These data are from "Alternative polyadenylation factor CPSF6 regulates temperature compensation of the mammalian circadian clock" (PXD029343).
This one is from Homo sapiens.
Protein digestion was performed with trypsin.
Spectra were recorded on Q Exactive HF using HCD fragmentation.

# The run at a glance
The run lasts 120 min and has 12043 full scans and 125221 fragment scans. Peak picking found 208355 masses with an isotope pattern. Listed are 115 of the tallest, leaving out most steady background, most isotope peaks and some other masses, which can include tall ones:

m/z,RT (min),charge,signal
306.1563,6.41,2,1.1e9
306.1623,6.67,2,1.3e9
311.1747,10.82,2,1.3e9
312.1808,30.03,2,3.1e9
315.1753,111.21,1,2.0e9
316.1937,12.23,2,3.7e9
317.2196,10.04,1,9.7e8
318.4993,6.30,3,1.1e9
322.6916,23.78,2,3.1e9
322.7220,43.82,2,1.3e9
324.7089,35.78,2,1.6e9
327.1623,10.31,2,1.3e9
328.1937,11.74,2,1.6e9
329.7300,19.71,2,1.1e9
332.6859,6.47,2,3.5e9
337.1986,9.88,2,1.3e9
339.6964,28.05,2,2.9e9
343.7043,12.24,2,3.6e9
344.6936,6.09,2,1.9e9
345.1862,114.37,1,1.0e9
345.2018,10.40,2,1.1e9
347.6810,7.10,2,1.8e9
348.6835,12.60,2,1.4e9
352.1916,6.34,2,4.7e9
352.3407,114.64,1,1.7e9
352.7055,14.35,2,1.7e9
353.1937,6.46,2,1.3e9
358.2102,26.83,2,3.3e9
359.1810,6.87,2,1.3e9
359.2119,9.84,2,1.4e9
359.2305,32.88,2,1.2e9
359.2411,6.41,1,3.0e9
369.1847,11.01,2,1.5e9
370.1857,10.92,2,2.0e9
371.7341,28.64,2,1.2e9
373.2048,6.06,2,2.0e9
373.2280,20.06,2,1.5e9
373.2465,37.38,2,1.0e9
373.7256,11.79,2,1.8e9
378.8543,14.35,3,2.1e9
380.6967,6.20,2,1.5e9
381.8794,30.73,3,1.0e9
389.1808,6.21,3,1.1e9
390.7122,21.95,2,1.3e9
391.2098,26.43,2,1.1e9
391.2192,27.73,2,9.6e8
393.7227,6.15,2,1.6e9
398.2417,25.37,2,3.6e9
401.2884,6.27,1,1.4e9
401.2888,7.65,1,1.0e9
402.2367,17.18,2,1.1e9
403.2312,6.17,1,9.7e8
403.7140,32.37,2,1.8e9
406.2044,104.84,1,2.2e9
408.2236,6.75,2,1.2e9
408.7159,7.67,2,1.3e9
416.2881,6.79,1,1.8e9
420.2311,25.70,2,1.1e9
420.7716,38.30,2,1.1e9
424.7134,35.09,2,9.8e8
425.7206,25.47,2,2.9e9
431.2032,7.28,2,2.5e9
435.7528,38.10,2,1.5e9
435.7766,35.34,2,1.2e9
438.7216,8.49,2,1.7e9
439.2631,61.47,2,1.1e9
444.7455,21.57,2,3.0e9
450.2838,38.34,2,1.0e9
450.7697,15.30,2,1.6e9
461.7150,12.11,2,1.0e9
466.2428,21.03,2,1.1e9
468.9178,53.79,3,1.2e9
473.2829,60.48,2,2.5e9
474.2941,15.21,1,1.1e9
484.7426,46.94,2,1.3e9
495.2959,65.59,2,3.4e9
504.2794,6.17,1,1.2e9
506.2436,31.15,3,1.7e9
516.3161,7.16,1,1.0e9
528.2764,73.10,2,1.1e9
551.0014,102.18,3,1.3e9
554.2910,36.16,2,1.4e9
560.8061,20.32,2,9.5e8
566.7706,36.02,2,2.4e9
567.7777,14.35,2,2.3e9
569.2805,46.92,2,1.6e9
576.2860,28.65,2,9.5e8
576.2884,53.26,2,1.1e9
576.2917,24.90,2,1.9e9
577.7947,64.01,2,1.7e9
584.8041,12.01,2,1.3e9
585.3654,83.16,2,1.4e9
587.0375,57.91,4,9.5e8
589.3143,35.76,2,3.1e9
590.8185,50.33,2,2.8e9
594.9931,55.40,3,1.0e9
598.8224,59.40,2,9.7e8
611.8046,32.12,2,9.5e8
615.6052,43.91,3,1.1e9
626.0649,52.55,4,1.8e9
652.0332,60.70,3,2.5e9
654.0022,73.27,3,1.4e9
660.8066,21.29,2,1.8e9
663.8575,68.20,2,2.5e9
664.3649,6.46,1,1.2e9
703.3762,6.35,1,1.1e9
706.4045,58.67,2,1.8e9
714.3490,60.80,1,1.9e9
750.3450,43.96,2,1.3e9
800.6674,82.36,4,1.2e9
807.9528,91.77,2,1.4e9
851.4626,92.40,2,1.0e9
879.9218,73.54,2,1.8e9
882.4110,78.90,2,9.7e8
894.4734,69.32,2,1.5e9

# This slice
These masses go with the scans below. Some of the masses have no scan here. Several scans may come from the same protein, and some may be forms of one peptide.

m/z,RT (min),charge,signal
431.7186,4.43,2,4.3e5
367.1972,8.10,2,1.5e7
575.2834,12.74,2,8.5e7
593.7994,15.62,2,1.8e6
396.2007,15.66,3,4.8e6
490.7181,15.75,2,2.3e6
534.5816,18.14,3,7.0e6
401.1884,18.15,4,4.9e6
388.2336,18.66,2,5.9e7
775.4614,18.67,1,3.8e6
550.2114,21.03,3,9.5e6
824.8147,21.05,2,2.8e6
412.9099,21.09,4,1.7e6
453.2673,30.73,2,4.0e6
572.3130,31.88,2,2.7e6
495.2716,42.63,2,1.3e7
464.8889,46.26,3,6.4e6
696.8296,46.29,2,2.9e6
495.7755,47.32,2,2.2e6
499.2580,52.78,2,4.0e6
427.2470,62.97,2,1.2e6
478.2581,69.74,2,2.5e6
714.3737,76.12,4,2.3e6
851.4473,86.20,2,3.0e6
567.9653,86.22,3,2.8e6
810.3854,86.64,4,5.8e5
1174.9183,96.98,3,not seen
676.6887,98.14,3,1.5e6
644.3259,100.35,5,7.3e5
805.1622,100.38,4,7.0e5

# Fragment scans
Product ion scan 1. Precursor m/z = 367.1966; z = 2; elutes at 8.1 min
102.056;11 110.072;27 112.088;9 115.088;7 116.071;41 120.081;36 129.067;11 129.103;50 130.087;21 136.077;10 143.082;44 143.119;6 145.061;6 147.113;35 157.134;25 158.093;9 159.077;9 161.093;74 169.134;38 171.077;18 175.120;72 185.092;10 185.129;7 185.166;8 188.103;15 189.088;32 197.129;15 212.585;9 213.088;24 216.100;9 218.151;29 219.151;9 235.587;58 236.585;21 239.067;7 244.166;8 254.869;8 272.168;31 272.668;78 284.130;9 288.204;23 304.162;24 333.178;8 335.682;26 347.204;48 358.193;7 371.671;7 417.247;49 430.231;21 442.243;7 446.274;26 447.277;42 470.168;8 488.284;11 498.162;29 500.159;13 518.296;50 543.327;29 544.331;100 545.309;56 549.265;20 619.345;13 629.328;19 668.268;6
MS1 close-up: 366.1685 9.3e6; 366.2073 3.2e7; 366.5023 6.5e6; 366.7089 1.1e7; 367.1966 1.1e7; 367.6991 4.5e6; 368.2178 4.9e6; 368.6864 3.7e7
Peak annotations: {"175.120": "y1 +R", "288.204": "y2 +L", "417.247": "y3 +E", "488.284": "y4 +A", "159.077": "b2 +TG", "158.093": "y1-NH3", "358.193": "prec-H2O²⁺", "102.056": "imm E", "112.088": "imm R-NH3"}
First choice: TGSAELR [uncertain] / TGSAEIR [uncertain] / SGTAELR [outside chance]
Protein: Protein lin-7 homolog B (LIN7B, Q9HAP6) (or a close relative), if the peptide is right

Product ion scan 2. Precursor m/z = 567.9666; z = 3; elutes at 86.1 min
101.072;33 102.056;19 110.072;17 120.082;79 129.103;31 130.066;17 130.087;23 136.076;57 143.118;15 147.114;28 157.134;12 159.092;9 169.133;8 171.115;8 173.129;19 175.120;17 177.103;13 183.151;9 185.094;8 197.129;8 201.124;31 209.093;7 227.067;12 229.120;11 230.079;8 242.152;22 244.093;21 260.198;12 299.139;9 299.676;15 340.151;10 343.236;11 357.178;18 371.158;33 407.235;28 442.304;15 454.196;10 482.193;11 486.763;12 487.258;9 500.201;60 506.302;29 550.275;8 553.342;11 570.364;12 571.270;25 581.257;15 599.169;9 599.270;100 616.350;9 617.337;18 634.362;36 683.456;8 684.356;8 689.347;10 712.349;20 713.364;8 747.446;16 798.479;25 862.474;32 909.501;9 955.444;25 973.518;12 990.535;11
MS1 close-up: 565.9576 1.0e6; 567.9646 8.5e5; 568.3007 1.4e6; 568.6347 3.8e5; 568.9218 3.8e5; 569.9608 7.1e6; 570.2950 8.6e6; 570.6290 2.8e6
Peak annotations: {"147.114": "y1 +K", "260.198": "y2 +L", "407.235": "y3 +M[Oxidation]", "506.302": "y4 +V", "634.362": "y5 +Q", "747.446": "y6 +I", "862.474": "y7 +D", "990.535": "y8 +Q", "185.094": "b2 +PS", "371.158": "b4 +GE", "500.201": "b5 +E", "599.270": "b6 +V", "712.349": "b7 +L", "955.444": "b9 +QD", "129.103": "y1-H2O", "130.087": "y1-NH3", "343.236": "y3-CH4SO", "442.304": "y4-CH4SO", "570.364": "y5-CH4SO", "617.337": "y5-NH3", "798.479": "y7-CH4SO", "486.763": "y8-H2O²⁺", "487.258": "y8-NH3²⁺", "482.193": "b5-H2O", "581.257": "b6-H2O", "684.356": "a7", "201.124": "int. EV-CO", "229.120": "int. EV", "242.152": "int. LQ", "244.093": "int. QD", "357.178": "int. LQD", "101.072": "imm Q", "102.056": "imm E"}
First choice: PSGEEVLQDIQVM[Oxidation]LK [secure]
Protein: DNA replication licensing factor MCM5 (MCM5, P33992)

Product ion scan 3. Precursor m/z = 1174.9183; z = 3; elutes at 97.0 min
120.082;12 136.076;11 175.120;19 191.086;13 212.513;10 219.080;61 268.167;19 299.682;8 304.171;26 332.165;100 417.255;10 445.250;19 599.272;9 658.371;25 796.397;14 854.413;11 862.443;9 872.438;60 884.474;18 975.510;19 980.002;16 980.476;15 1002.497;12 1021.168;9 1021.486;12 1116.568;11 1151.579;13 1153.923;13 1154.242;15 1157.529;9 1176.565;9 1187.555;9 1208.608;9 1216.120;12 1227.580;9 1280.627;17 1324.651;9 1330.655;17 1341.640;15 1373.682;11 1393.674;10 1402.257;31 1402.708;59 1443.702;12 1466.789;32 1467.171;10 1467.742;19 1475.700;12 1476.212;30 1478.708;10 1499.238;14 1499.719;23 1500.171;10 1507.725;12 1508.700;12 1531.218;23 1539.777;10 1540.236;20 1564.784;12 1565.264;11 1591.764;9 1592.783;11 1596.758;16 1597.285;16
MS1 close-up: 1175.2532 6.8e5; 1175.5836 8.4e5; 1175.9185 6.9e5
Peak annotations: {"175.120": "y1 +R", "862.443": "y7", "975.510": "y8 +L", "1227.580": "y10 +HD", "1341.640": "y11 +N", "1478.708": "y12 +H", "1591.764": "y13 +L", "796.397": "y13²⁺", "1002.497": "y17²⁺", "1151.579": "y20²⁺ +AVQ", "1216.120": "y21²⁺ +E", "1280.627": "y22²⁺ +E", "1373.682": "y24²⁺ +SV", "1475.700": "y26²⁺ +M[Oxidation]G", "219.080": "b2 +M[Oxidation]A", "332.165": "b3 +L", "445.250": "b4 +I", "1393.674": "y25-NH3²⁺", "1531.218": "y27-NH3²⁺", "268.167": "b3-CH4SO", "1208.608": "b22-NH3²⁺", "191.086": "a2", "304.171": "a3", "417.255": "a4", "1476.212": "y26²⁺ 13C"}
First choice: M[Oxidation]ALIQM[Oxidation]GSVEEAVQALIDLHNHDLGENHHLR [secure]
Protein: Polypyrimidine tract-binding protein 1 (PTBP1, P26599)

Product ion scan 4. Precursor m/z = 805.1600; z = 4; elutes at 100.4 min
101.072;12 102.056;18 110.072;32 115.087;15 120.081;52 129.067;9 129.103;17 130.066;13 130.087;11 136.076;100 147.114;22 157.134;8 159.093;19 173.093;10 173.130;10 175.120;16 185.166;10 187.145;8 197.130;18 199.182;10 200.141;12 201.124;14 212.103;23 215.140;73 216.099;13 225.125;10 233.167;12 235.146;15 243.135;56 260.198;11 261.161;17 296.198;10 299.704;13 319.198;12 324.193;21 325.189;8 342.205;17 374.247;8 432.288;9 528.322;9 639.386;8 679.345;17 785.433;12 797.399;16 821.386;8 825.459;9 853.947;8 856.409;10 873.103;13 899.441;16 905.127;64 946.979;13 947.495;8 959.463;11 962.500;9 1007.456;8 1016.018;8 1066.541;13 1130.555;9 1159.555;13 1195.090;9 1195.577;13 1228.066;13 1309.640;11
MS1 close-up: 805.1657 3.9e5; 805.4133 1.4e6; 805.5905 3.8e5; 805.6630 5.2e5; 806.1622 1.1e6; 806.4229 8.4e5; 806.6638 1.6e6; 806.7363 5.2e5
Peak annotations: {"147.114": "y1 +K", "260.198": "y2 +I", "639.386": "y5 +LEH", "825.459": "y6 +W", "797.399": "y13²⁺", "853.947": "y14²⁺ +L", "946.979": "y15²⁺ +W", "1130.555": "y18²⁺ +ETH", "1195.090": "y19²⁺ +E", "905.127": "y22³⁺ +PNI", "959.463": "y23³⁺ +Y", "243.135": "b2 +EI", "342.205": "b3 +V", "856.409": "b14²⁺", "129.103": "y1-H2O", "130.087": "y1-NH3", "225.125": "b2-H2O", "324.193": "b3-H2O", "102.056": "a1", "215.140": "a2", "173.130": "int. LS-CO", "201.124": "int. LS", "212.103": "int. PN", "325.189": "int. PNI", "110.072": "imm H", "136.076": "imm Y", "159.093": "imm W"}
First choice: EIVYPNIEETHWLSNLESTHWLEHIK [secure]
Protein: Phosphatidylinositol-3,5-bisphosphate 3-phosphatase MTMR2 (MTMR2, Q13614)

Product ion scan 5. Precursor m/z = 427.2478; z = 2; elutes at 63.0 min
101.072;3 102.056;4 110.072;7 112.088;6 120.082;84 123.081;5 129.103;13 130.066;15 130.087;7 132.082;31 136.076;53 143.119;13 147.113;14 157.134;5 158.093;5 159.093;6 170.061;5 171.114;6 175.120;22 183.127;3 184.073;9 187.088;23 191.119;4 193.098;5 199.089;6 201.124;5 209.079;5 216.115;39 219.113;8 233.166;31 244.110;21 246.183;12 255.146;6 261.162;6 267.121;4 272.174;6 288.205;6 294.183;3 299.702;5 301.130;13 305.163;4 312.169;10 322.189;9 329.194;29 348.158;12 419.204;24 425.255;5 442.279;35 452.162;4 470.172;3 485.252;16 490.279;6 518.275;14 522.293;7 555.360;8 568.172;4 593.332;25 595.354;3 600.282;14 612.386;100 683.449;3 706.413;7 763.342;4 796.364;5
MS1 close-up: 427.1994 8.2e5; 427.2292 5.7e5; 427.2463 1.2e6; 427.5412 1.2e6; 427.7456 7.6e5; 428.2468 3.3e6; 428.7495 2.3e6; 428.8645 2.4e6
Peak annotations: {"147.113": "y1 +K", "246.183": "y2 +V", "522.293": "y4 +FE", "593.332": "y5 +A", "706.413": "y6 +L", "261.162": "b2 +FL", "129.103": "y1-H2O", "130.087": "y1-NH3", "233.166": "a2", "348.158": "int. AFE", "102.056": "imm E", "120.082": "imm F"}
First choice: FLAFEVK [uncertain]
Protein: RWD domain-containing protein 3 (RWDD3, Q9Y3V2), if the peptide is right

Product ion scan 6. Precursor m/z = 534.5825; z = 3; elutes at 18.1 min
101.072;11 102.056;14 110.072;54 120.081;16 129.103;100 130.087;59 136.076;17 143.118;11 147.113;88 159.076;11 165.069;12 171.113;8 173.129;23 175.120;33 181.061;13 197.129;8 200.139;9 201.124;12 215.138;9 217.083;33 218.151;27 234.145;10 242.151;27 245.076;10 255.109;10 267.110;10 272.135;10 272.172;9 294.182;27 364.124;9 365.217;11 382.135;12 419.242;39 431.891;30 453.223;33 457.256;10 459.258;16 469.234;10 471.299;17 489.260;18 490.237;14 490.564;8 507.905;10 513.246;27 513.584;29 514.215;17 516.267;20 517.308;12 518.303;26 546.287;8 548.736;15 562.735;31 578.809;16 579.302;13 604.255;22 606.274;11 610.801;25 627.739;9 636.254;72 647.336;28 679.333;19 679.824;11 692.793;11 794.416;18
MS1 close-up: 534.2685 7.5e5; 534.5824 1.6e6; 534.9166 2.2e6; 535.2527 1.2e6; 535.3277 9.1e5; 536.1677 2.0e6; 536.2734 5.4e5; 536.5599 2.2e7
Peak annotations: {"147.113": "y1 +K", "218.151": "y2 +A", "489.260": "y8²⁺", "610.801": "y10²⁺ +NE", "679.333": "y11²⁺ +H", "453.223": "y11³⁺", "245.076": "b2 +DE", "382.135": "b3 +H", "562.735": "b9²⁺", "636.254": "b10²⁺ +M[Oxidation]", "692.793": "b11²⁺ +L", "129.103": "y1-H2O", "130.087": "y1-NH3", "200.139": "y2-H2O", "201.124": "y2-NH3", "647.336": "y11-CH4SO²⁺", "364.124": "b3-H2O", "627.739": "b10-NH3²⁺", "217.083": "a2", "513.246": "prec-CH4SO³⁺", "102.056": "imm E", "110.072": "imm H", "513.584": "prec-CH4SO³⁺ 13C"}
First choice: DEHNEERDVM[Oxidation]LAK [secure]
Protein: DNA replication licensing factor MCM5 (MCM5, P33992)

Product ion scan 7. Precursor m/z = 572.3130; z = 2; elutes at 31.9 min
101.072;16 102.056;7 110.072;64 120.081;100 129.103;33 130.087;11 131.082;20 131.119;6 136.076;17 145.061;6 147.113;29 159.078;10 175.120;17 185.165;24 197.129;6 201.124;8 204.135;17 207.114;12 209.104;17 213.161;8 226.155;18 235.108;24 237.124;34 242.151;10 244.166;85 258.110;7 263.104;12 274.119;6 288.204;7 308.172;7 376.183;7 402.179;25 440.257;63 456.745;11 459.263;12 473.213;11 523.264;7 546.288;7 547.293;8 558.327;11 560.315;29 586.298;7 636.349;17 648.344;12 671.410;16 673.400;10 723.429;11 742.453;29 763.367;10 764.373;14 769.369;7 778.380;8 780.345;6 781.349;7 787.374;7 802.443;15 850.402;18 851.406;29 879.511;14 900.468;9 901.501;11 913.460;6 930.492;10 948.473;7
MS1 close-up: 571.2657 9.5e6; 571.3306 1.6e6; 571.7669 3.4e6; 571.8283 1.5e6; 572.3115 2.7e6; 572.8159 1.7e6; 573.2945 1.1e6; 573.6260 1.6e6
Peak annotations: {"147.113": "y1 +K", "244.166": "y2 +P", "558.327": "y5 +SNL", "671.410": "y6 +L", "742.453": "y7 +A", "879.511": "y8 +H", "440.257": "y8²⁺", "402.179": "b3 +TYH", "473.213": "b4 +A", "586.298": "b5 +L", "787.374": "b7 +SN", "900.468": "b8 +L", "129.103": "y1-H2O", "130.087": "y1-NH3", "226.155": "y2-H2O", "769.369": "b7-H2O", "237.124": "a2", "110.072": "imm H", "136.076": "imm Y"}
First choice: TYHALSNLPK [secure]
Protein: 26S proteasome non-ATPase regulatory subunit 11 (PSMD11, O00231)

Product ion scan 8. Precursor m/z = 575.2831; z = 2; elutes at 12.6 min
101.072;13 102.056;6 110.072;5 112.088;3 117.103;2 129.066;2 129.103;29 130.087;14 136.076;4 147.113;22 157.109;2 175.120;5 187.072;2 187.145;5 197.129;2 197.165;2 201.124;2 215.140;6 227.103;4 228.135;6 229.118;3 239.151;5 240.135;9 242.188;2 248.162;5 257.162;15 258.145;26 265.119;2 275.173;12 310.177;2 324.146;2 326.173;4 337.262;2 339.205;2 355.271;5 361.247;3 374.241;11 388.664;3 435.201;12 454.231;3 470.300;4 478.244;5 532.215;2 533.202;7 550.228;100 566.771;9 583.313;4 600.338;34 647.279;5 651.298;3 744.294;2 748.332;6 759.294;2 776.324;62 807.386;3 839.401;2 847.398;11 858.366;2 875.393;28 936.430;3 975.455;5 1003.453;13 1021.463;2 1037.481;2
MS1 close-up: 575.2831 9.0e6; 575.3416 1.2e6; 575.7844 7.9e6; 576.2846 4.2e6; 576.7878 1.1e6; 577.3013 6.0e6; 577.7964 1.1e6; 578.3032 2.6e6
Peak annotations: {"147.113": "y1 +K", "275.173": "y2 +Q", "374.241": "y3 +V", "600.338": "y5 +PE", "435.201": "b3 +RYD", "550.228": "b4 +D", "647.279": "b5 +P", "324.146": "b5²⁺", "776.324": "b6 +E", "388.664": "b6²⁺", "875.393": "b7 +V", "1003.453": "b8 +Q", "129.103": "y1-H2O", "130.087": "y1-NH3", "257.162": "y2-H2O", "258.145": "y2-NH3", "583.313": "y5-NH3", "532.215": "b4-H2O", "533.202": "b4-NH3", "759.294": "b6-NH3", "858.366": "b7-NH3", "748.332": "a6", "847.398": "a7", "975.455": "a8", "566.771": "prec-NH3²⁺", "201.124": "int. EV-CO", "227.103": "int. PE", "228.135": "int. VQ", "229.118": "int. EV", "326.173": "int. PEV", "454.231": "int. PEVQ", "101.072": "imm Q", "102.056": "imm E", "112.088": "imm R-NH3", "136.076": "imm Y"}
First choice: RYDDPEVQK [secure]
Protein: Stress-70 protein, mitochondrial (HSPA9, P38646)

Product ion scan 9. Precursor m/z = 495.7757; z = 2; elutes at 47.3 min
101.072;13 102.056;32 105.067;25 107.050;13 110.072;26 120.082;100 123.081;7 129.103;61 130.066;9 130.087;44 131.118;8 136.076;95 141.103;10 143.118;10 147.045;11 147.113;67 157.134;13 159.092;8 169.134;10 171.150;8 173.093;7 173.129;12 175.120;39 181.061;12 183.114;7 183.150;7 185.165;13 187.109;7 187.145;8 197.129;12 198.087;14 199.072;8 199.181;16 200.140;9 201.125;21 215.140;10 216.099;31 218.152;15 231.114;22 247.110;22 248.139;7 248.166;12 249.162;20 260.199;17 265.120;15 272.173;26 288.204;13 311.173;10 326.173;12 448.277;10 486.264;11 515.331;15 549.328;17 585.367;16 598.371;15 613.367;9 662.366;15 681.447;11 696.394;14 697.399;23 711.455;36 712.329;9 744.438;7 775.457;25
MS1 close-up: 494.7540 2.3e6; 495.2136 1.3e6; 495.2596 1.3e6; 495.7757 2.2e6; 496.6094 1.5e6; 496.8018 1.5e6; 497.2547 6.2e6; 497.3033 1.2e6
Peak annotations: {"175.120": "y1 +R", "288.204": "y2 +I", "515.331": "y4 +NL", "662.366": "y5 +M[Oxidation]", "775.457": "y6 +L", "216.099": "b2 +SQ", "598.371": "y5-CH4SO", "711.455": "y6-CH4SO", "198.087": "b2-H2O", "199.072": "b2-NH3", "311.173": "b3-H2O", "101.072": "imm Q"}
First choice: SQLM[Oxidation]NLIR [probable]
Protein: Immediate early response 3-interacting protein 1 (IER3IP1, Q9Y5U9)

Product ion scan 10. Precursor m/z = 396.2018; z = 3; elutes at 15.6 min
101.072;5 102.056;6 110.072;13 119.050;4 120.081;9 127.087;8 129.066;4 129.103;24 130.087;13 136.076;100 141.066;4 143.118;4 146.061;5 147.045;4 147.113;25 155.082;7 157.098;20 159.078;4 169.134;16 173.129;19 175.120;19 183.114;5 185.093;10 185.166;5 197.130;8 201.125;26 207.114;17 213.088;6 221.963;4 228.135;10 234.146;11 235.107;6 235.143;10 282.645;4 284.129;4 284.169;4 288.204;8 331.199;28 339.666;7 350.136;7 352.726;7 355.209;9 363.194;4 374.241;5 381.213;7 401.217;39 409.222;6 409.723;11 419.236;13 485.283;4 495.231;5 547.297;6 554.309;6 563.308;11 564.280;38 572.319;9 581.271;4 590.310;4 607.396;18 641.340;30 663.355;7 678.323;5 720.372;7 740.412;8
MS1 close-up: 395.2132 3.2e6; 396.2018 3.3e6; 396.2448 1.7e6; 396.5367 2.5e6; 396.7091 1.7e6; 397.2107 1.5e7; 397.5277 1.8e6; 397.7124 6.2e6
Peak annotations: {"147.113": "y1 +K", "355.209": "y3 +HA", "554.309": "y5 +AQ", "641.340": "y6 +S", "740.412": "y7 +V", "419.236": "y8²⁺ +P", "235.107": "b2 +YA", "350.136": "b3 +D", "129.103": "y1-H2O", "130.087": "y1-NH3", "201.125": "y2-NH3", "207.114": "a2", "101.072": "imm Q", "110.072": "imm H", "136.076": "imm Y"}
First choice: YADPVSAQHAK [secure]
Protein: Polypyrimidine tract-binding protein 1 (PTBP1, P26599)

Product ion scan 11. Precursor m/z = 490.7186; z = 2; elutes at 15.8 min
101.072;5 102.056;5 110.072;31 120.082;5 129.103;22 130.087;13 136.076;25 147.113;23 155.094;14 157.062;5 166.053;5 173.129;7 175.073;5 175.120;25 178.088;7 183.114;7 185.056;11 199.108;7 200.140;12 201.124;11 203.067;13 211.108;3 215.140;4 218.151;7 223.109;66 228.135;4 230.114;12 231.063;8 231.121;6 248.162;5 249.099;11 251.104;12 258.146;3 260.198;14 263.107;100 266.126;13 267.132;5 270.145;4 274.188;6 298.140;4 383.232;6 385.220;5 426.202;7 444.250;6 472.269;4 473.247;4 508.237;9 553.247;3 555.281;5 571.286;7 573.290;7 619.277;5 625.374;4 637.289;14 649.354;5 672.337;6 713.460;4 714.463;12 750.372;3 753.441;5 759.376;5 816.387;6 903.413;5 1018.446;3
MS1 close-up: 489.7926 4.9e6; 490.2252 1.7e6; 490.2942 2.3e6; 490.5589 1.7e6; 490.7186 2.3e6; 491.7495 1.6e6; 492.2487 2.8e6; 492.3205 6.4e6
Peak annotations: {"147.113": "y1 +K", "637.289": "y5", "750.372": "y6 +I", "231.063": "b2 +DD", "129.103": "y1-H2O", "130.087": "y1-NH3", "444.250": "y4-CH4SO", "573.290": "y5-CH4SO", "619.277": "y5-H2O", "203.067": "a2", "102.056": "imm E"}
First choice: DDIEN[Deamidated]M[Oxidation]VK [favoured]
Protein: Stress-70 protein, mitochondrial (HSPA9, P38646), if the peptide is right

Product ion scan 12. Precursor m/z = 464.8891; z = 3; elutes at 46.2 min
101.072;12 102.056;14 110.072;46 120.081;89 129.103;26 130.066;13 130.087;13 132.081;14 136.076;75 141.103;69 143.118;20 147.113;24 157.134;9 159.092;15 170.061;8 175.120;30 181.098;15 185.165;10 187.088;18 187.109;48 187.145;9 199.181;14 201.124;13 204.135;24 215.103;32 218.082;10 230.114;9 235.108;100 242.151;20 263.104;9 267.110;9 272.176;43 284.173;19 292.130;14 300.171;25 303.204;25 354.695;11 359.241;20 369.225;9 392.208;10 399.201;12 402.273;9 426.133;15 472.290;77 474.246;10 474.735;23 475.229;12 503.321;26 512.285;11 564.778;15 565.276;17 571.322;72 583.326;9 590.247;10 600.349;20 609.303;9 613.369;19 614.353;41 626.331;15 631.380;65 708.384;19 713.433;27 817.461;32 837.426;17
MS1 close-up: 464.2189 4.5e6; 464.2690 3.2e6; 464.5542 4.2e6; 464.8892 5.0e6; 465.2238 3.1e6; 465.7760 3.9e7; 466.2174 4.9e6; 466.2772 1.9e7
Peak annotations: {"147.113": "y1 +K", "284.173": "y2 +H", "399.201": "y3 +D", "512.285": "y4 +I", "626.331": "y5 +N", "426.133": "b3 +M[Oxidation]DY", "129.103": "y1-H2O", "130.087": "y1-NH3", "609.303": "y5-NH3", "590.247": "b5-CH4SO", "102.056": "imm E", "110.072": "imm H", "136.076": "imm Y"}
First choice: M[Oxidation]DYVEINIDHK [secure]
Protein: Vigilin (HDLBP, Q00341)
Likely interfering peptide: LWQTVVGK/2 at m/z 465.78, with y2 204.135, b2 300.171, y3 303.204, y4 402.273, y5 503.321, y6 631.380, y7 817.461

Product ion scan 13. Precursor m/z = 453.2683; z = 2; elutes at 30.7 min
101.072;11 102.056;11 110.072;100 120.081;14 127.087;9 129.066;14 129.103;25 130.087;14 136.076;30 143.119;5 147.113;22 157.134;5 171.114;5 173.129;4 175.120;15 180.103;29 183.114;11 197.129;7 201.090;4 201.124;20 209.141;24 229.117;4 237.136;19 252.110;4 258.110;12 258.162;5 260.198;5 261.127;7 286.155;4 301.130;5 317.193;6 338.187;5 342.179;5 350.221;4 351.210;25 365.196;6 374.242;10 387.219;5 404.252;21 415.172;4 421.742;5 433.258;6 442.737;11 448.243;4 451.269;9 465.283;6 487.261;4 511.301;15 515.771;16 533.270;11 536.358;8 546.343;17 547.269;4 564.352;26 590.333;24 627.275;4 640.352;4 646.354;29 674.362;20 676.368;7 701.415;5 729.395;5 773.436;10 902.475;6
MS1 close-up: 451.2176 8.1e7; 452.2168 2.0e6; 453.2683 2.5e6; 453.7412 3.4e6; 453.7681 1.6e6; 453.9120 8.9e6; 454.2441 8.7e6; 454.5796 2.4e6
Peak annotations: {"342.179": "y3 +HVS", "237.136": "b2 +HV", "350.221": "b3 +I", "451.269": "b4 +T", "564.352": "b5 +L", "701.415": "b6 +H", "351.210": "b6²⁺", "433.258": "b4-H2O", "546.343": "b5-H2O", "209.141": "a2", "536.358": "a5", "465.283": "int. ITLH", "110.072": "imm H"}
First choice: HVITLHVS [probable]
Protein: DNA replication licensing factor MCM5 (MCM5, P33992)

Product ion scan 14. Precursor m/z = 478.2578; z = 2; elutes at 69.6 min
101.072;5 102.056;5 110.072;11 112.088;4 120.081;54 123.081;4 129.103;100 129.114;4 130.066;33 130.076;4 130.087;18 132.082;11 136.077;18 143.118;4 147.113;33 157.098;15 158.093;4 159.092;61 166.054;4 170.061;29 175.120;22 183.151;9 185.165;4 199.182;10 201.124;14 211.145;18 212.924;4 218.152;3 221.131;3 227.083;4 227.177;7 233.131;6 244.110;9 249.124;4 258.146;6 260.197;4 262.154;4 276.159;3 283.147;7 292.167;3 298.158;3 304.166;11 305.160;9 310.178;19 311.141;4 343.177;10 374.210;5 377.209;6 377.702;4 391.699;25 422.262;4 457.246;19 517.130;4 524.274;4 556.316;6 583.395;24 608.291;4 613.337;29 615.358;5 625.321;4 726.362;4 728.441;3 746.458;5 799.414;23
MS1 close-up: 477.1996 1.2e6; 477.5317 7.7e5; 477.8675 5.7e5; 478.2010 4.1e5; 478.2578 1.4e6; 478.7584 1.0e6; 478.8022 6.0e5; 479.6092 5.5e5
Peak annotations: {"147.113": "y1 +K", "310.178": "y2 +Y", "457.246": "y3 +F", "556.316": "y4 +V", "613.337": "y5 +G", "799.414": "y6 +W", "157.098": "b2 +GV", "343.177": "b3 +W", "130.087": "y1-NH3", "292.167": "y2-H2O", "391.699": "y6-NH3²⁺", "129.103": "a2", "244.110": "int. WG", "283.147": "int. FY-CO", "304.166": "int. GVF", "311.141": "int. FY", "120.081": "imm F", "136.077": "imm Y", "159.092": "imm W"}
First choice: GVWGVFYK [secure]
Protein: Protein kish-B (TMEM167B, Q9NRX6)

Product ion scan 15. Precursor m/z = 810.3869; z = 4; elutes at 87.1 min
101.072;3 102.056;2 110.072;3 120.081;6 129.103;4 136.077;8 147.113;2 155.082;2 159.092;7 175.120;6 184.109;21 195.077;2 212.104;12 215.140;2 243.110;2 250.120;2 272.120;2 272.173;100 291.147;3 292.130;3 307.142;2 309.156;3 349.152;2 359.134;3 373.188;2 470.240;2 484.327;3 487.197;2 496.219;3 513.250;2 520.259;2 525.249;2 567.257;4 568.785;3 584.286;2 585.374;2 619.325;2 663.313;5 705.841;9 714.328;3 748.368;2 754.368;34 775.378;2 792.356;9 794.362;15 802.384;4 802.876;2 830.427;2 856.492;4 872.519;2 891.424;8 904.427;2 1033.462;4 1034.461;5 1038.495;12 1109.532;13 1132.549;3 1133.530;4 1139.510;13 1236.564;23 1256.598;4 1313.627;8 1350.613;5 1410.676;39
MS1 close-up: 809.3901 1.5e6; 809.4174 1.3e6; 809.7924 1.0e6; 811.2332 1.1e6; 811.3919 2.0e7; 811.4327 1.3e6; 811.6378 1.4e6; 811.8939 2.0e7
Peak annotations: {"175.120": "y1 +R", "484.327": "y4 +PVL", "585.374": "y5 +T", "872.519": "y8 +TSV", "830.427": "y14²⁺", "243.110": "b2 +NQ", "101.072": "imm Q", "102.056": "imm E", "120.081": "imm F", "136.077": "imm Y"}
First choice: NQAFIEM[Oxidation]NTEEAANTM[Oxidation]VNYYTSVTPVLR [uncertain]
Protein: Polypyrimidine tract-binding protein 1 (PTBP1, P26599), if the peptide is right

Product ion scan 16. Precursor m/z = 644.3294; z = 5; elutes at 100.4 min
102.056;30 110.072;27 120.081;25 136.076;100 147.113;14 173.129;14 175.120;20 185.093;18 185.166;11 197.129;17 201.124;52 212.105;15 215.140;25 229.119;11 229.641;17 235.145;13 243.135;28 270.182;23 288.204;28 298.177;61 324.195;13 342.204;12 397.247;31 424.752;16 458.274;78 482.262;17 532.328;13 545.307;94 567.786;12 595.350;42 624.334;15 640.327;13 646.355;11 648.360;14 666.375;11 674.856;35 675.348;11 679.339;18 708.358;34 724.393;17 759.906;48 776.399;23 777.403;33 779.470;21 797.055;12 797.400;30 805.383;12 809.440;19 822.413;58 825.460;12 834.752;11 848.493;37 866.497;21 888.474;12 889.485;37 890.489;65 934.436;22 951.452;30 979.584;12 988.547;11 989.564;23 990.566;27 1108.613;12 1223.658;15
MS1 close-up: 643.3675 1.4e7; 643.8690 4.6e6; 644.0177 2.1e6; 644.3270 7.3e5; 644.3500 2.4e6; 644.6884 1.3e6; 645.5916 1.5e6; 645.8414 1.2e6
Same neutral mass as scan 4, at another charge and at about the same time. Shared peaks include that scan's b2, b3, y1, y6 and y13²⁺.
Peak annotations: {"147.113": "y1 +K", "825.460": "y6", "640.327": "y10²⁺", "797.400": "y13²⁺ +SNL", "797.055": "y19³⁺", "834.752": "y20³⁺ +I", "243.135": "b2 +EI", "342.204": "b3 +V", "324.195": "b3-H2O", "102.056": "a1", "215.140": "a2", "110.072": "imm H", "136.076": "imm Y"}
First choice: EIVYPNIEETHWLSNLESTHWLEHIK [probable]
Protein: Phosphatidylinositol-3,5-bisphosphate 3-phosphatase MTMR2 (MTMR2, Q13614)

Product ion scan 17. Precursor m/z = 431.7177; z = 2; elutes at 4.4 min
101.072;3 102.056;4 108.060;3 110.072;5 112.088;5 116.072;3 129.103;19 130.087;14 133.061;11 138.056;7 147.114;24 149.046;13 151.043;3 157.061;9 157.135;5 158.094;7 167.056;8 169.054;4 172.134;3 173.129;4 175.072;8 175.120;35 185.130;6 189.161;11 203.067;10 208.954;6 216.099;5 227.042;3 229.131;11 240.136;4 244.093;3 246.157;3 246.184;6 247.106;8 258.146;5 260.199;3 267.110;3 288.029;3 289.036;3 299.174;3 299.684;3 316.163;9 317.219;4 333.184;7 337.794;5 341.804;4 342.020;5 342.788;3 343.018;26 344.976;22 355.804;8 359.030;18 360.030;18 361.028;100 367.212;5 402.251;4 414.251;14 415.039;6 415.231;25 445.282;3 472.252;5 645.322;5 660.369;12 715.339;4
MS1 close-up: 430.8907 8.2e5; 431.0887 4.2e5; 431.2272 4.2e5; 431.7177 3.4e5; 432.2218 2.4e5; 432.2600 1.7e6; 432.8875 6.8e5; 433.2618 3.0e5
Peak annotations: {"147.114": "y1 +K", "246.184": "y2 +V", "317.219": "y3 +A", "445.282": "y4 +Q", "660.369": "y6 +SQ", "203.067": "b2 +SD", "129.103": "y1-H2O", "130.087": "y1-NH3", "175.072": "a2", "101.072": "imm Q"}
First choice: SDSQQAVK [probable]
Protein: Sorting nexin-17 (SNX17, Q15036)

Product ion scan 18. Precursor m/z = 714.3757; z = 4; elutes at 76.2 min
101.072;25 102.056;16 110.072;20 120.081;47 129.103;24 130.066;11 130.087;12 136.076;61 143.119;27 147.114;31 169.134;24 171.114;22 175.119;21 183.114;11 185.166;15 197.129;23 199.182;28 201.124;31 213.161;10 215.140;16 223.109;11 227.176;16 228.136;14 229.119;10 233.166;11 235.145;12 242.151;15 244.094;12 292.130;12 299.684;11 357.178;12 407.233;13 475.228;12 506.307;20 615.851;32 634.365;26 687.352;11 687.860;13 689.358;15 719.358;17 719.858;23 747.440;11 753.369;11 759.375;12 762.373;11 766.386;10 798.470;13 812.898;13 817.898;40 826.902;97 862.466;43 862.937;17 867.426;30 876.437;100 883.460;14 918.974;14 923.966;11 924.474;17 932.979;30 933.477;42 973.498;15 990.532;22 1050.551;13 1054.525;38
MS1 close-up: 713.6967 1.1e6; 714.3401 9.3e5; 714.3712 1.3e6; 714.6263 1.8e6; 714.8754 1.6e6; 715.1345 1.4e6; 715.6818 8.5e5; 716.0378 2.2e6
Against scan 2, this peptide measures about 1152.60 Da heavier. Recurring here: scan 2's y1, y3, y4, y5, y6, y7 and y8.
Peak annotations: {"147.114": "y1 +K", "407.233": "y3 +M[Oxidation]L", "506.307": "y4 +V", "634.365": "y5 +Q", "747.440": "y6 +I", "862.466": "y7 +D", "990.532": "y8 +Q", "229.119": "b2 +EV", "762.373": "b14²⁺", "826.902": "b15²⁺ +E", "876.437": "b16²⁺ +V", "932.979": "b17²⁺ +L", "1054.525": "b19²⁺ +QD", "129.103": "y1-H2O", "130.087": "y1-NH3", "973.498": "y8-NH3", "753.369": "b14-H2O²⁺", "817.898": "b15-H2O²⁺", "867.426": "b16-H2O²⁺", "923.966": "b17-H2O²⁺", "924.474": "b17-NH3²⁺", "102.056": "a1", "201.124": "a2", "143.119": "int. VA-CO", "171.114": "int. VA", "185.166": "int. VL-CO", "213.161": "int. VL", "228.136": "int. QV", "242.151": "int. LQ", "244.094": "int. QD", "357.178": "int. LQD", "101.072": "imm Q", "933.477": "b17²⁺ 13C"}
First choice: EVADEVTRPRPSGEEVLQDIQVM[Oxidation]LK [probable]
Protein: DNA replication licensing factor MCM5 (MCM5, P33992)

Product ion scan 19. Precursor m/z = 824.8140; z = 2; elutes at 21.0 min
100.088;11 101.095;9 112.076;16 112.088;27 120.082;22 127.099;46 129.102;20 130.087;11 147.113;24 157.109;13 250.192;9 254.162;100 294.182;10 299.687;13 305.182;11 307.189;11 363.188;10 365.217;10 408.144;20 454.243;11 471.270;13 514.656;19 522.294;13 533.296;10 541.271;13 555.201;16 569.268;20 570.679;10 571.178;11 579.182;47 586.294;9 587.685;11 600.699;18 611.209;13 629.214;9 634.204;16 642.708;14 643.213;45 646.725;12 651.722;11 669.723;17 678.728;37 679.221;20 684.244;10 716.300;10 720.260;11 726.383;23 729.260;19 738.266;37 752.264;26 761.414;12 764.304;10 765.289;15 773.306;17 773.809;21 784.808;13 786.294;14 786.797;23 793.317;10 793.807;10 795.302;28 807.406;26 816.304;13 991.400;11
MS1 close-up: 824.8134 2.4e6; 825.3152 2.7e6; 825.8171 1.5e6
Peak annotations: {"147.113": "y1 +K", "294.182": "y2 +F", "365.217": "y3 +A", "254.162": "b2 +RP", "454.243": "b4 +AE", "569.268": "b5 +D", "716.300": "b6 +M[Oxidation]", "642.708": "b10²⁺", "129.102": "y1-H2O", "130.087": "y1-NH3", "307.189": "b3-H2O", "541.271": "a5", "816.304": "prec-NH3²⁺", "112.088": "imm R-NH3", "120.082": "imm F"}
First choice: RPAEDM[Oxidation]EEEQAFK plus an iron(III) ion in place of three protons (+52.911 Da), site not determined [probable]
Protein: Heterogeneous nuclear ribonucleoprotein K (HNRNPK, P61978)

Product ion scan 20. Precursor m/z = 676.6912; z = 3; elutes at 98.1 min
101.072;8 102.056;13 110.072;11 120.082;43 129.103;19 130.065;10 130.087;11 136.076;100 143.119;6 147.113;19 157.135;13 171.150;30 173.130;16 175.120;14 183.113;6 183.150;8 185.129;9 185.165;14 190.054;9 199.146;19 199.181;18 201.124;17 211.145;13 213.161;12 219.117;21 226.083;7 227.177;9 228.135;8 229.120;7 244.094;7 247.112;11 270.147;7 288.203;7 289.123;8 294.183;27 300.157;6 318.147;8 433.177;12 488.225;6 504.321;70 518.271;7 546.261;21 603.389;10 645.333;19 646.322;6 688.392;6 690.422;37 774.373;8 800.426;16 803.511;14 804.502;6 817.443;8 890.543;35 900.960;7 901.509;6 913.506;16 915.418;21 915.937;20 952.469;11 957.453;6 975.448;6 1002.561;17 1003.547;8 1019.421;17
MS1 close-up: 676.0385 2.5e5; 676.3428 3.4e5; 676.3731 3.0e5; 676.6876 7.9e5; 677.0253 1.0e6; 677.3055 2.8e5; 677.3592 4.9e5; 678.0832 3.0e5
Peak annotations: {"147.113": "y1 +K", "294.183": "y2 +F", "504.321": "y4 +PI", "603.389": "y5 +V", "690.422": "y6 +S", "803.511": "y7 +I", "890.543": "y8 +S", "247.112": "b2 +M[Oxidation]V", "318.147": "b3 +A", "433.177": "b4 +D", "546.261": "b5 +L", "645.333": "b6 +V", "774.373": "b7 +E", "975.448": "b9 +NS", "129.103": "y1-H2O", "130.087": "y1-NH3", "183.113": "b2-CH4SO", "219.117": "a2", "173.130": "int. SI-CO", "183.150": "int. PI-CO", "185.165": "int. LV-CO", "201.124": "int. SI", "211.145": "int. PI", "213.161": "int. LV", "226.083": "int. EN-H2O", "229.120": "int. DL", "244.094": "int. EN", "300.157": "int. ADL", "102.056": "imm E", "120.082": "imm F", "136.076": "imm Y"}
First choice: M[Oxidation]VADLVENSYSISVPIFK [secure]
Protein: Vigilin (HDLBP, Q00341)

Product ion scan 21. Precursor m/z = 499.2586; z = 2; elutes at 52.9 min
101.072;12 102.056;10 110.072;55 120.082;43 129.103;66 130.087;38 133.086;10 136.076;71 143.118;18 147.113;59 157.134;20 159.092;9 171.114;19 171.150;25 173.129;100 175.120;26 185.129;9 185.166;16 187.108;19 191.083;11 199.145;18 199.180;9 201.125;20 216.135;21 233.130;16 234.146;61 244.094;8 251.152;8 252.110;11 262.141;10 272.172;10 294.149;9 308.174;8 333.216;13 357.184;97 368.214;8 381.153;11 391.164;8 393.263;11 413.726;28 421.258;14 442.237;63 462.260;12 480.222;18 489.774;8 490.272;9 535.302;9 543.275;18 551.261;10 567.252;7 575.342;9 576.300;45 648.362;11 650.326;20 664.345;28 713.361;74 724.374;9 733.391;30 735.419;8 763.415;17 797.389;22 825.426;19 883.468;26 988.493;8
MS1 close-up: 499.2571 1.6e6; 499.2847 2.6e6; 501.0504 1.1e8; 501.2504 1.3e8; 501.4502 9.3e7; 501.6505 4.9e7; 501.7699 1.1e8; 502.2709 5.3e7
Peak annotations: {"147.113": "y1 +K", "294.149": "y2 +M[Oxidation]", "650.326": "y5 +ENL", "797.389": "y6 +F", "201.125": "b2 +SI", "129.103": "y1-H2O", "130.087": "y1-NH3", "733.391": "y6-CH4SO", "173.129": "a2", "391.164": "int. FEN", "102.056": "imm E", "120.082": "imm F"}
First choice: SIFENLM[Oxidation]K [secure]
Protein: Phosphatidylinositol-3,5-bisphosphate 3-phosphatase MTMR2 (MTMR2, Q13614)

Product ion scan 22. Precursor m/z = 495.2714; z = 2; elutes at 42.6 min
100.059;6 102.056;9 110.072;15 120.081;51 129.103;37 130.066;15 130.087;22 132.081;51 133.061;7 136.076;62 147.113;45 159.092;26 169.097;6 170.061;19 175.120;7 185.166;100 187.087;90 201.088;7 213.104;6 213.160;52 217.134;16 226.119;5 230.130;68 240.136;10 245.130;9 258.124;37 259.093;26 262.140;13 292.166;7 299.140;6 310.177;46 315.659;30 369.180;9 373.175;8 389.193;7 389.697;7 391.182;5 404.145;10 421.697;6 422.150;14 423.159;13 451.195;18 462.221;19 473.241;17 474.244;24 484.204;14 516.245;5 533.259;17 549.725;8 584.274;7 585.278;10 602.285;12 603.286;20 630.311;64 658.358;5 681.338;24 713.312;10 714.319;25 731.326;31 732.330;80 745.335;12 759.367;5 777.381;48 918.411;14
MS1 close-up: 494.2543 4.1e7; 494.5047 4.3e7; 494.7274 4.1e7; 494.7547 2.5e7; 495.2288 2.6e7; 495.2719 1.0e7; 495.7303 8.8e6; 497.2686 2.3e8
Peak annotations: {"147.113": "y1 +K", "262.140": "y2 +D", "391.182": "y3 +E", "462.221": "y4 +A", "533.259": "y5 +A", "630.311": "y6 +P", "315.659": "y6²⁺", "777.381": "y7 +F", "389.193": "y7²⁺", "213.160": "b2 +VI", "129.103": "y1-H2O", "130.087": "y1-NH3", "373.175": "y3-H2O", "258.124": "y5-H2O²⁺", "759.367": "y7-H2O", "185.166": "a2", "240.136": "int. PAA", "369.180": "int. PAAE", "484.204": "int. PAAED", "102.056": "imm E", "120.081": "imm F"}
First choice: VIFPAAEDK [secure]
Protein: Vigilin (HDLBP, Q00341)

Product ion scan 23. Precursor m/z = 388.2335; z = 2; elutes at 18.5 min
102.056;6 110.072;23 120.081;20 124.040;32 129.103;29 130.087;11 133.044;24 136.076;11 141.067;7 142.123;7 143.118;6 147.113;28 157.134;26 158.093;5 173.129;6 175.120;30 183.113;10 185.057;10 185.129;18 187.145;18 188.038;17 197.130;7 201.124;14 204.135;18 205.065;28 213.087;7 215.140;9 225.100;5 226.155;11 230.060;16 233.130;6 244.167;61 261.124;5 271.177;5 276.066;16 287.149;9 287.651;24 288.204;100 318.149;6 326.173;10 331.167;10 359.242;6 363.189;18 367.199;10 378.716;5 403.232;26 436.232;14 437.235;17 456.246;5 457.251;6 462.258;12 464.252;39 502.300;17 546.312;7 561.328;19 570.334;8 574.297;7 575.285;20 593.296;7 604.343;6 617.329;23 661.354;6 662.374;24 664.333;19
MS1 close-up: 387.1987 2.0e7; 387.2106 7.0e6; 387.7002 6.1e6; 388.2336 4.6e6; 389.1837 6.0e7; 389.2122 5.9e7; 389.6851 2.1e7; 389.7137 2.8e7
Peak annotations: {"147.113": "y1 +K", "363.189": "y3 +SE", "462.258": "y4 +V", "561.328": "y5 +V", "662.374": "y6 +T", "215.140": "b2 +IT", "129.103": "y1-H2O", "130.087": "y1-NH3", "197.130": "b2-H2O", "187.145": "a2", "102.056": "imm E"}
First choice: ITVVSEK [probable]
Protein: Ribosomal protein eL22-like (RPL22L1, Q6P5R6)

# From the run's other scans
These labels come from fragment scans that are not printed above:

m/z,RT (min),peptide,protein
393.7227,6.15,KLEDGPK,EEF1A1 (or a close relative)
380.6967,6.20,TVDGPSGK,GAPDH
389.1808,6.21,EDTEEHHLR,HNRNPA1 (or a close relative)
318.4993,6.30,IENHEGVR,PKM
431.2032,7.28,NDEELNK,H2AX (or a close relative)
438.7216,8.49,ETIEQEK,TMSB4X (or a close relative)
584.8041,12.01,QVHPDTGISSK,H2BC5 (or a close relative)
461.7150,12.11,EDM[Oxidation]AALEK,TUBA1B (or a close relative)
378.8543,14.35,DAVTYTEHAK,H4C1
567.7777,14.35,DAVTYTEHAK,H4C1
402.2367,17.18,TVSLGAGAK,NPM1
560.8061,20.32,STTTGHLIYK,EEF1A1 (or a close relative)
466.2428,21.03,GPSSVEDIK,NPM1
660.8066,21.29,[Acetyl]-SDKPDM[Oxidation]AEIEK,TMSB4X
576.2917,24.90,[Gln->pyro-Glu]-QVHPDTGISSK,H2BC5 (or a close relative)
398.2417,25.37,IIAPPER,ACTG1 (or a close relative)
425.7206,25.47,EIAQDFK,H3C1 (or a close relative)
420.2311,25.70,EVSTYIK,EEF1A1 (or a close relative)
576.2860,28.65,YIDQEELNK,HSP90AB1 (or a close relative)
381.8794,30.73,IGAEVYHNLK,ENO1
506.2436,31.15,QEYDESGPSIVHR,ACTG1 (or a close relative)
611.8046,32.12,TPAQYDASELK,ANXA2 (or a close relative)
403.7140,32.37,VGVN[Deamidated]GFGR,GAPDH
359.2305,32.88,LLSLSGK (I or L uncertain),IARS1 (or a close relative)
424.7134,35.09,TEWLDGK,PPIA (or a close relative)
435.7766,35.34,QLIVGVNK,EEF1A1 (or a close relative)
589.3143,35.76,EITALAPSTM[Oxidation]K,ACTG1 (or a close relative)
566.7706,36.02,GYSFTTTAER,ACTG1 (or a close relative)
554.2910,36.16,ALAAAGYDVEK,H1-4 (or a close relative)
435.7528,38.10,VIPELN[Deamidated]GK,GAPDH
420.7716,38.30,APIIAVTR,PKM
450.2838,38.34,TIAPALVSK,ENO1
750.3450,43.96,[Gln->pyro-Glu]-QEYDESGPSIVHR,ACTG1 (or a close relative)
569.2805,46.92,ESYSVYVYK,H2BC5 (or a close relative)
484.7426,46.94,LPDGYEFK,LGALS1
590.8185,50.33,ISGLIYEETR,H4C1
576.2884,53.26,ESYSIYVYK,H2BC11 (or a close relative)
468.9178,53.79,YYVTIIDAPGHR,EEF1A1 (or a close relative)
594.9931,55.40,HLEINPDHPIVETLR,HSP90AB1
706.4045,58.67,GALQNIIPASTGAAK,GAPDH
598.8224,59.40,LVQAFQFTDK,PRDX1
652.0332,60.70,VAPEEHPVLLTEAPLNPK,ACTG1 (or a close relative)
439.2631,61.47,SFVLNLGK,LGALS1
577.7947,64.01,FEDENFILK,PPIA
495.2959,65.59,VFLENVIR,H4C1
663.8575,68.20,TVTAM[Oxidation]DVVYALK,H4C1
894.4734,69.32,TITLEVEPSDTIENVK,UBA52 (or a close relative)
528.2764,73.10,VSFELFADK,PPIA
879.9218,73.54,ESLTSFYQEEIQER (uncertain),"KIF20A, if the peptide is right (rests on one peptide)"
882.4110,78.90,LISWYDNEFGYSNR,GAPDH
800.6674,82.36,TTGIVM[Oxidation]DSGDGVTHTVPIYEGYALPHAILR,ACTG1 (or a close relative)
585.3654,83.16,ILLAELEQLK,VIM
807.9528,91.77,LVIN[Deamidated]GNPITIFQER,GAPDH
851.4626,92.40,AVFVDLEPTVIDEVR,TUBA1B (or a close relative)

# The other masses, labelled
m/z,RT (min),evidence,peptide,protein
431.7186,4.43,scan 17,SDSQQAVK,SNX17
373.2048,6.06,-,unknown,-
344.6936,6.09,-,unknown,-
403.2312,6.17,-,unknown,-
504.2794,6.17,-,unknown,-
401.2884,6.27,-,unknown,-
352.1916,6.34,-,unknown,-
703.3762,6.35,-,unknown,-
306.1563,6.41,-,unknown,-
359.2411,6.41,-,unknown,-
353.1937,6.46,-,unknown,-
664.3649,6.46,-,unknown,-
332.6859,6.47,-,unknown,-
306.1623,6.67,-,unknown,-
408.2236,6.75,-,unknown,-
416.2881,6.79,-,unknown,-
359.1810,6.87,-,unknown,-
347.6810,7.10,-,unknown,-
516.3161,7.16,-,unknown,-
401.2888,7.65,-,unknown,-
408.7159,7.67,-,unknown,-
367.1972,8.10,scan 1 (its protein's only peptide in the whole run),TGSAELR (only a guess),"LIN7B (or a close relative), if the peptide is right (rests on one peptide)"
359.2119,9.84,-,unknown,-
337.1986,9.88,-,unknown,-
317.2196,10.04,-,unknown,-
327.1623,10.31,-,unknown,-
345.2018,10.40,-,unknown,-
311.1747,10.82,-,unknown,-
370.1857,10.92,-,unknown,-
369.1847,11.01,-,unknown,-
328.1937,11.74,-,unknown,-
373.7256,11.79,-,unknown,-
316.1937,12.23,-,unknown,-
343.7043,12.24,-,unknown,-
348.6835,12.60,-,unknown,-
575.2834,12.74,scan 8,RYDDPEVQK,HSPA9
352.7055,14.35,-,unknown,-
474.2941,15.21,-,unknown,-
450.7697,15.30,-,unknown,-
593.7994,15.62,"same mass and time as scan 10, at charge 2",YADPVSAQHAK,PTBP1
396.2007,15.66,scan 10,YADPVSAQHAK,PTBP1
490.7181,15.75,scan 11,DDIEN[Deamidated]M[Oxidation]VK (uncertain),"HSPA9, if the peptide is right"
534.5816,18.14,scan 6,DEHNEERDVM[Oxidation]LAK,MCM5
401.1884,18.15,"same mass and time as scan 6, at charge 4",DEHNEERDVM[Oxidation]LAK,MCM5
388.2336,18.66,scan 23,ITVVSEK,RPL22L1
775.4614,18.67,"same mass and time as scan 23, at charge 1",ITVVSEK,RPL22L1
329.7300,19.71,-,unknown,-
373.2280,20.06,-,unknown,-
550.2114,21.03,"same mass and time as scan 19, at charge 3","RPAEDM[Oxidation]EEEQAFK and an iron(III) ion in place of three protons (+52.911 Da), position not fixed by the fragments",HNRNPK
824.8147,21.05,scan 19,RPAEDM[Oxidation]EEEQAFK with an iron(III) ion in place of three protons (+52.911 Da); the site is not settled,HNRNPK
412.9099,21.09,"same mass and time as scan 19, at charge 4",RPAEDM[Oxidation]EEEQAFK with an iron(III) ion in place of three protons (+52.911 Da); the site is not settled,HNRNPK
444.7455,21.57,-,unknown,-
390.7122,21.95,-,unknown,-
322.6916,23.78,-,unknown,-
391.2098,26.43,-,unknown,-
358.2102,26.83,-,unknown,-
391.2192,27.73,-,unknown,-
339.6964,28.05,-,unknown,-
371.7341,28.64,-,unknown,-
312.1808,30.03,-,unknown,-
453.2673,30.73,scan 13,HVITLHVS,MCM5
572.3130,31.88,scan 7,TYHALSNLPK,PSMD11
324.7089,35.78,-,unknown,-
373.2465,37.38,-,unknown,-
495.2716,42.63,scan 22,VIFPAAEDK,HDLBP
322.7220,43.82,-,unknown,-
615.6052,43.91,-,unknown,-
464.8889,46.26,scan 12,M[Oxidation]DYVEINIDHK,HDLBP
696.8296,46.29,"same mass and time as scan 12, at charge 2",M[Oxidation]DYVEINIDHK,HDLBP
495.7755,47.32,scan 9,SQLM[Oxidation]NLIR,IER3IP1
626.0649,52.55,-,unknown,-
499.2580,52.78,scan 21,SIFENLM[Oxidation]K,MTMR2
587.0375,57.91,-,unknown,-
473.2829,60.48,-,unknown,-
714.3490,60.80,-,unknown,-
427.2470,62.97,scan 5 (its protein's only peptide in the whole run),FLAFEVK (uncertain),"RWDD3, if the peptide is right (rests on one peptide)"
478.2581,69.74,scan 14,GVWGVFYK,TMEM167B
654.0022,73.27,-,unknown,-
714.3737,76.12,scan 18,EVADEVTRPRPSGEEVLQDIQVM[Oxidation]LK,MCM5
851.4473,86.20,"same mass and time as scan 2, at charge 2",PSGEEVLQDIQVM[Oxidation]LK,MCM5
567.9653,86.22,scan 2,PSGEEVLQDIQVM[Oxidation]LK,MCM5
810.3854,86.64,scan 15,NQAFIEM[Oxidation]NTEEAANTM[Oxidation]VNYYTSVTPVLR (uncertain),"PTBP1, if the peptide is right"
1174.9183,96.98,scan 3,M[Oxidation]ALIQM[Oxidation]GSVEEAVQALIDLHNHDLGENHHLR,PTBP1
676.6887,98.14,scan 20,M[Oxidation]VADLVENSYSISVPIFK,HDLBP
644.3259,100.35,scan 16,EIVYPNIEETHWLSNLESTHWLEHIK,MTMR2
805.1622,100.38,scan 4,EIVYPNIEETHWLSNLESTHWLEHIK,MTMR2
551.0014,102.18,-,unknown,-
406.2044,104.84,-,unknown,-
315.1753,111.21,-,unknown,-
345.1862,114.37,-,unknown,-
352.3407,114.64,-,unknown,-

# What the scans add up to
- Scans 2, 6, 13 and 18: 4 peptides of DNA replication licensing factor MCM5 (MCM5, P33992). These scans cover residues 105-129 and 522-542 of its 734 residues.
- Scans 3 and 10: 2 peptides of Polypyrimidine tract-binding protein 1 (PTBP1, P26599). These scans cover residues 228-238 and 519-549 of its 557 residues. Scan 15 may belong here too.
- Scans 4, 16 and 21: 2 peptides of Phosphatidylinositol-3,5-bisphosphate 3-phosphatase MTMR2 (MTMR2, Q13614). These scans cover residues 174-181 and 368-393 of its 643 residues.
- Scans 12, 20 and 22: 3 peptides of Vigilin (HDLBP, Q00341). These scans cover residues 435-445, 573-590 and 761-769 of its 1268 residues.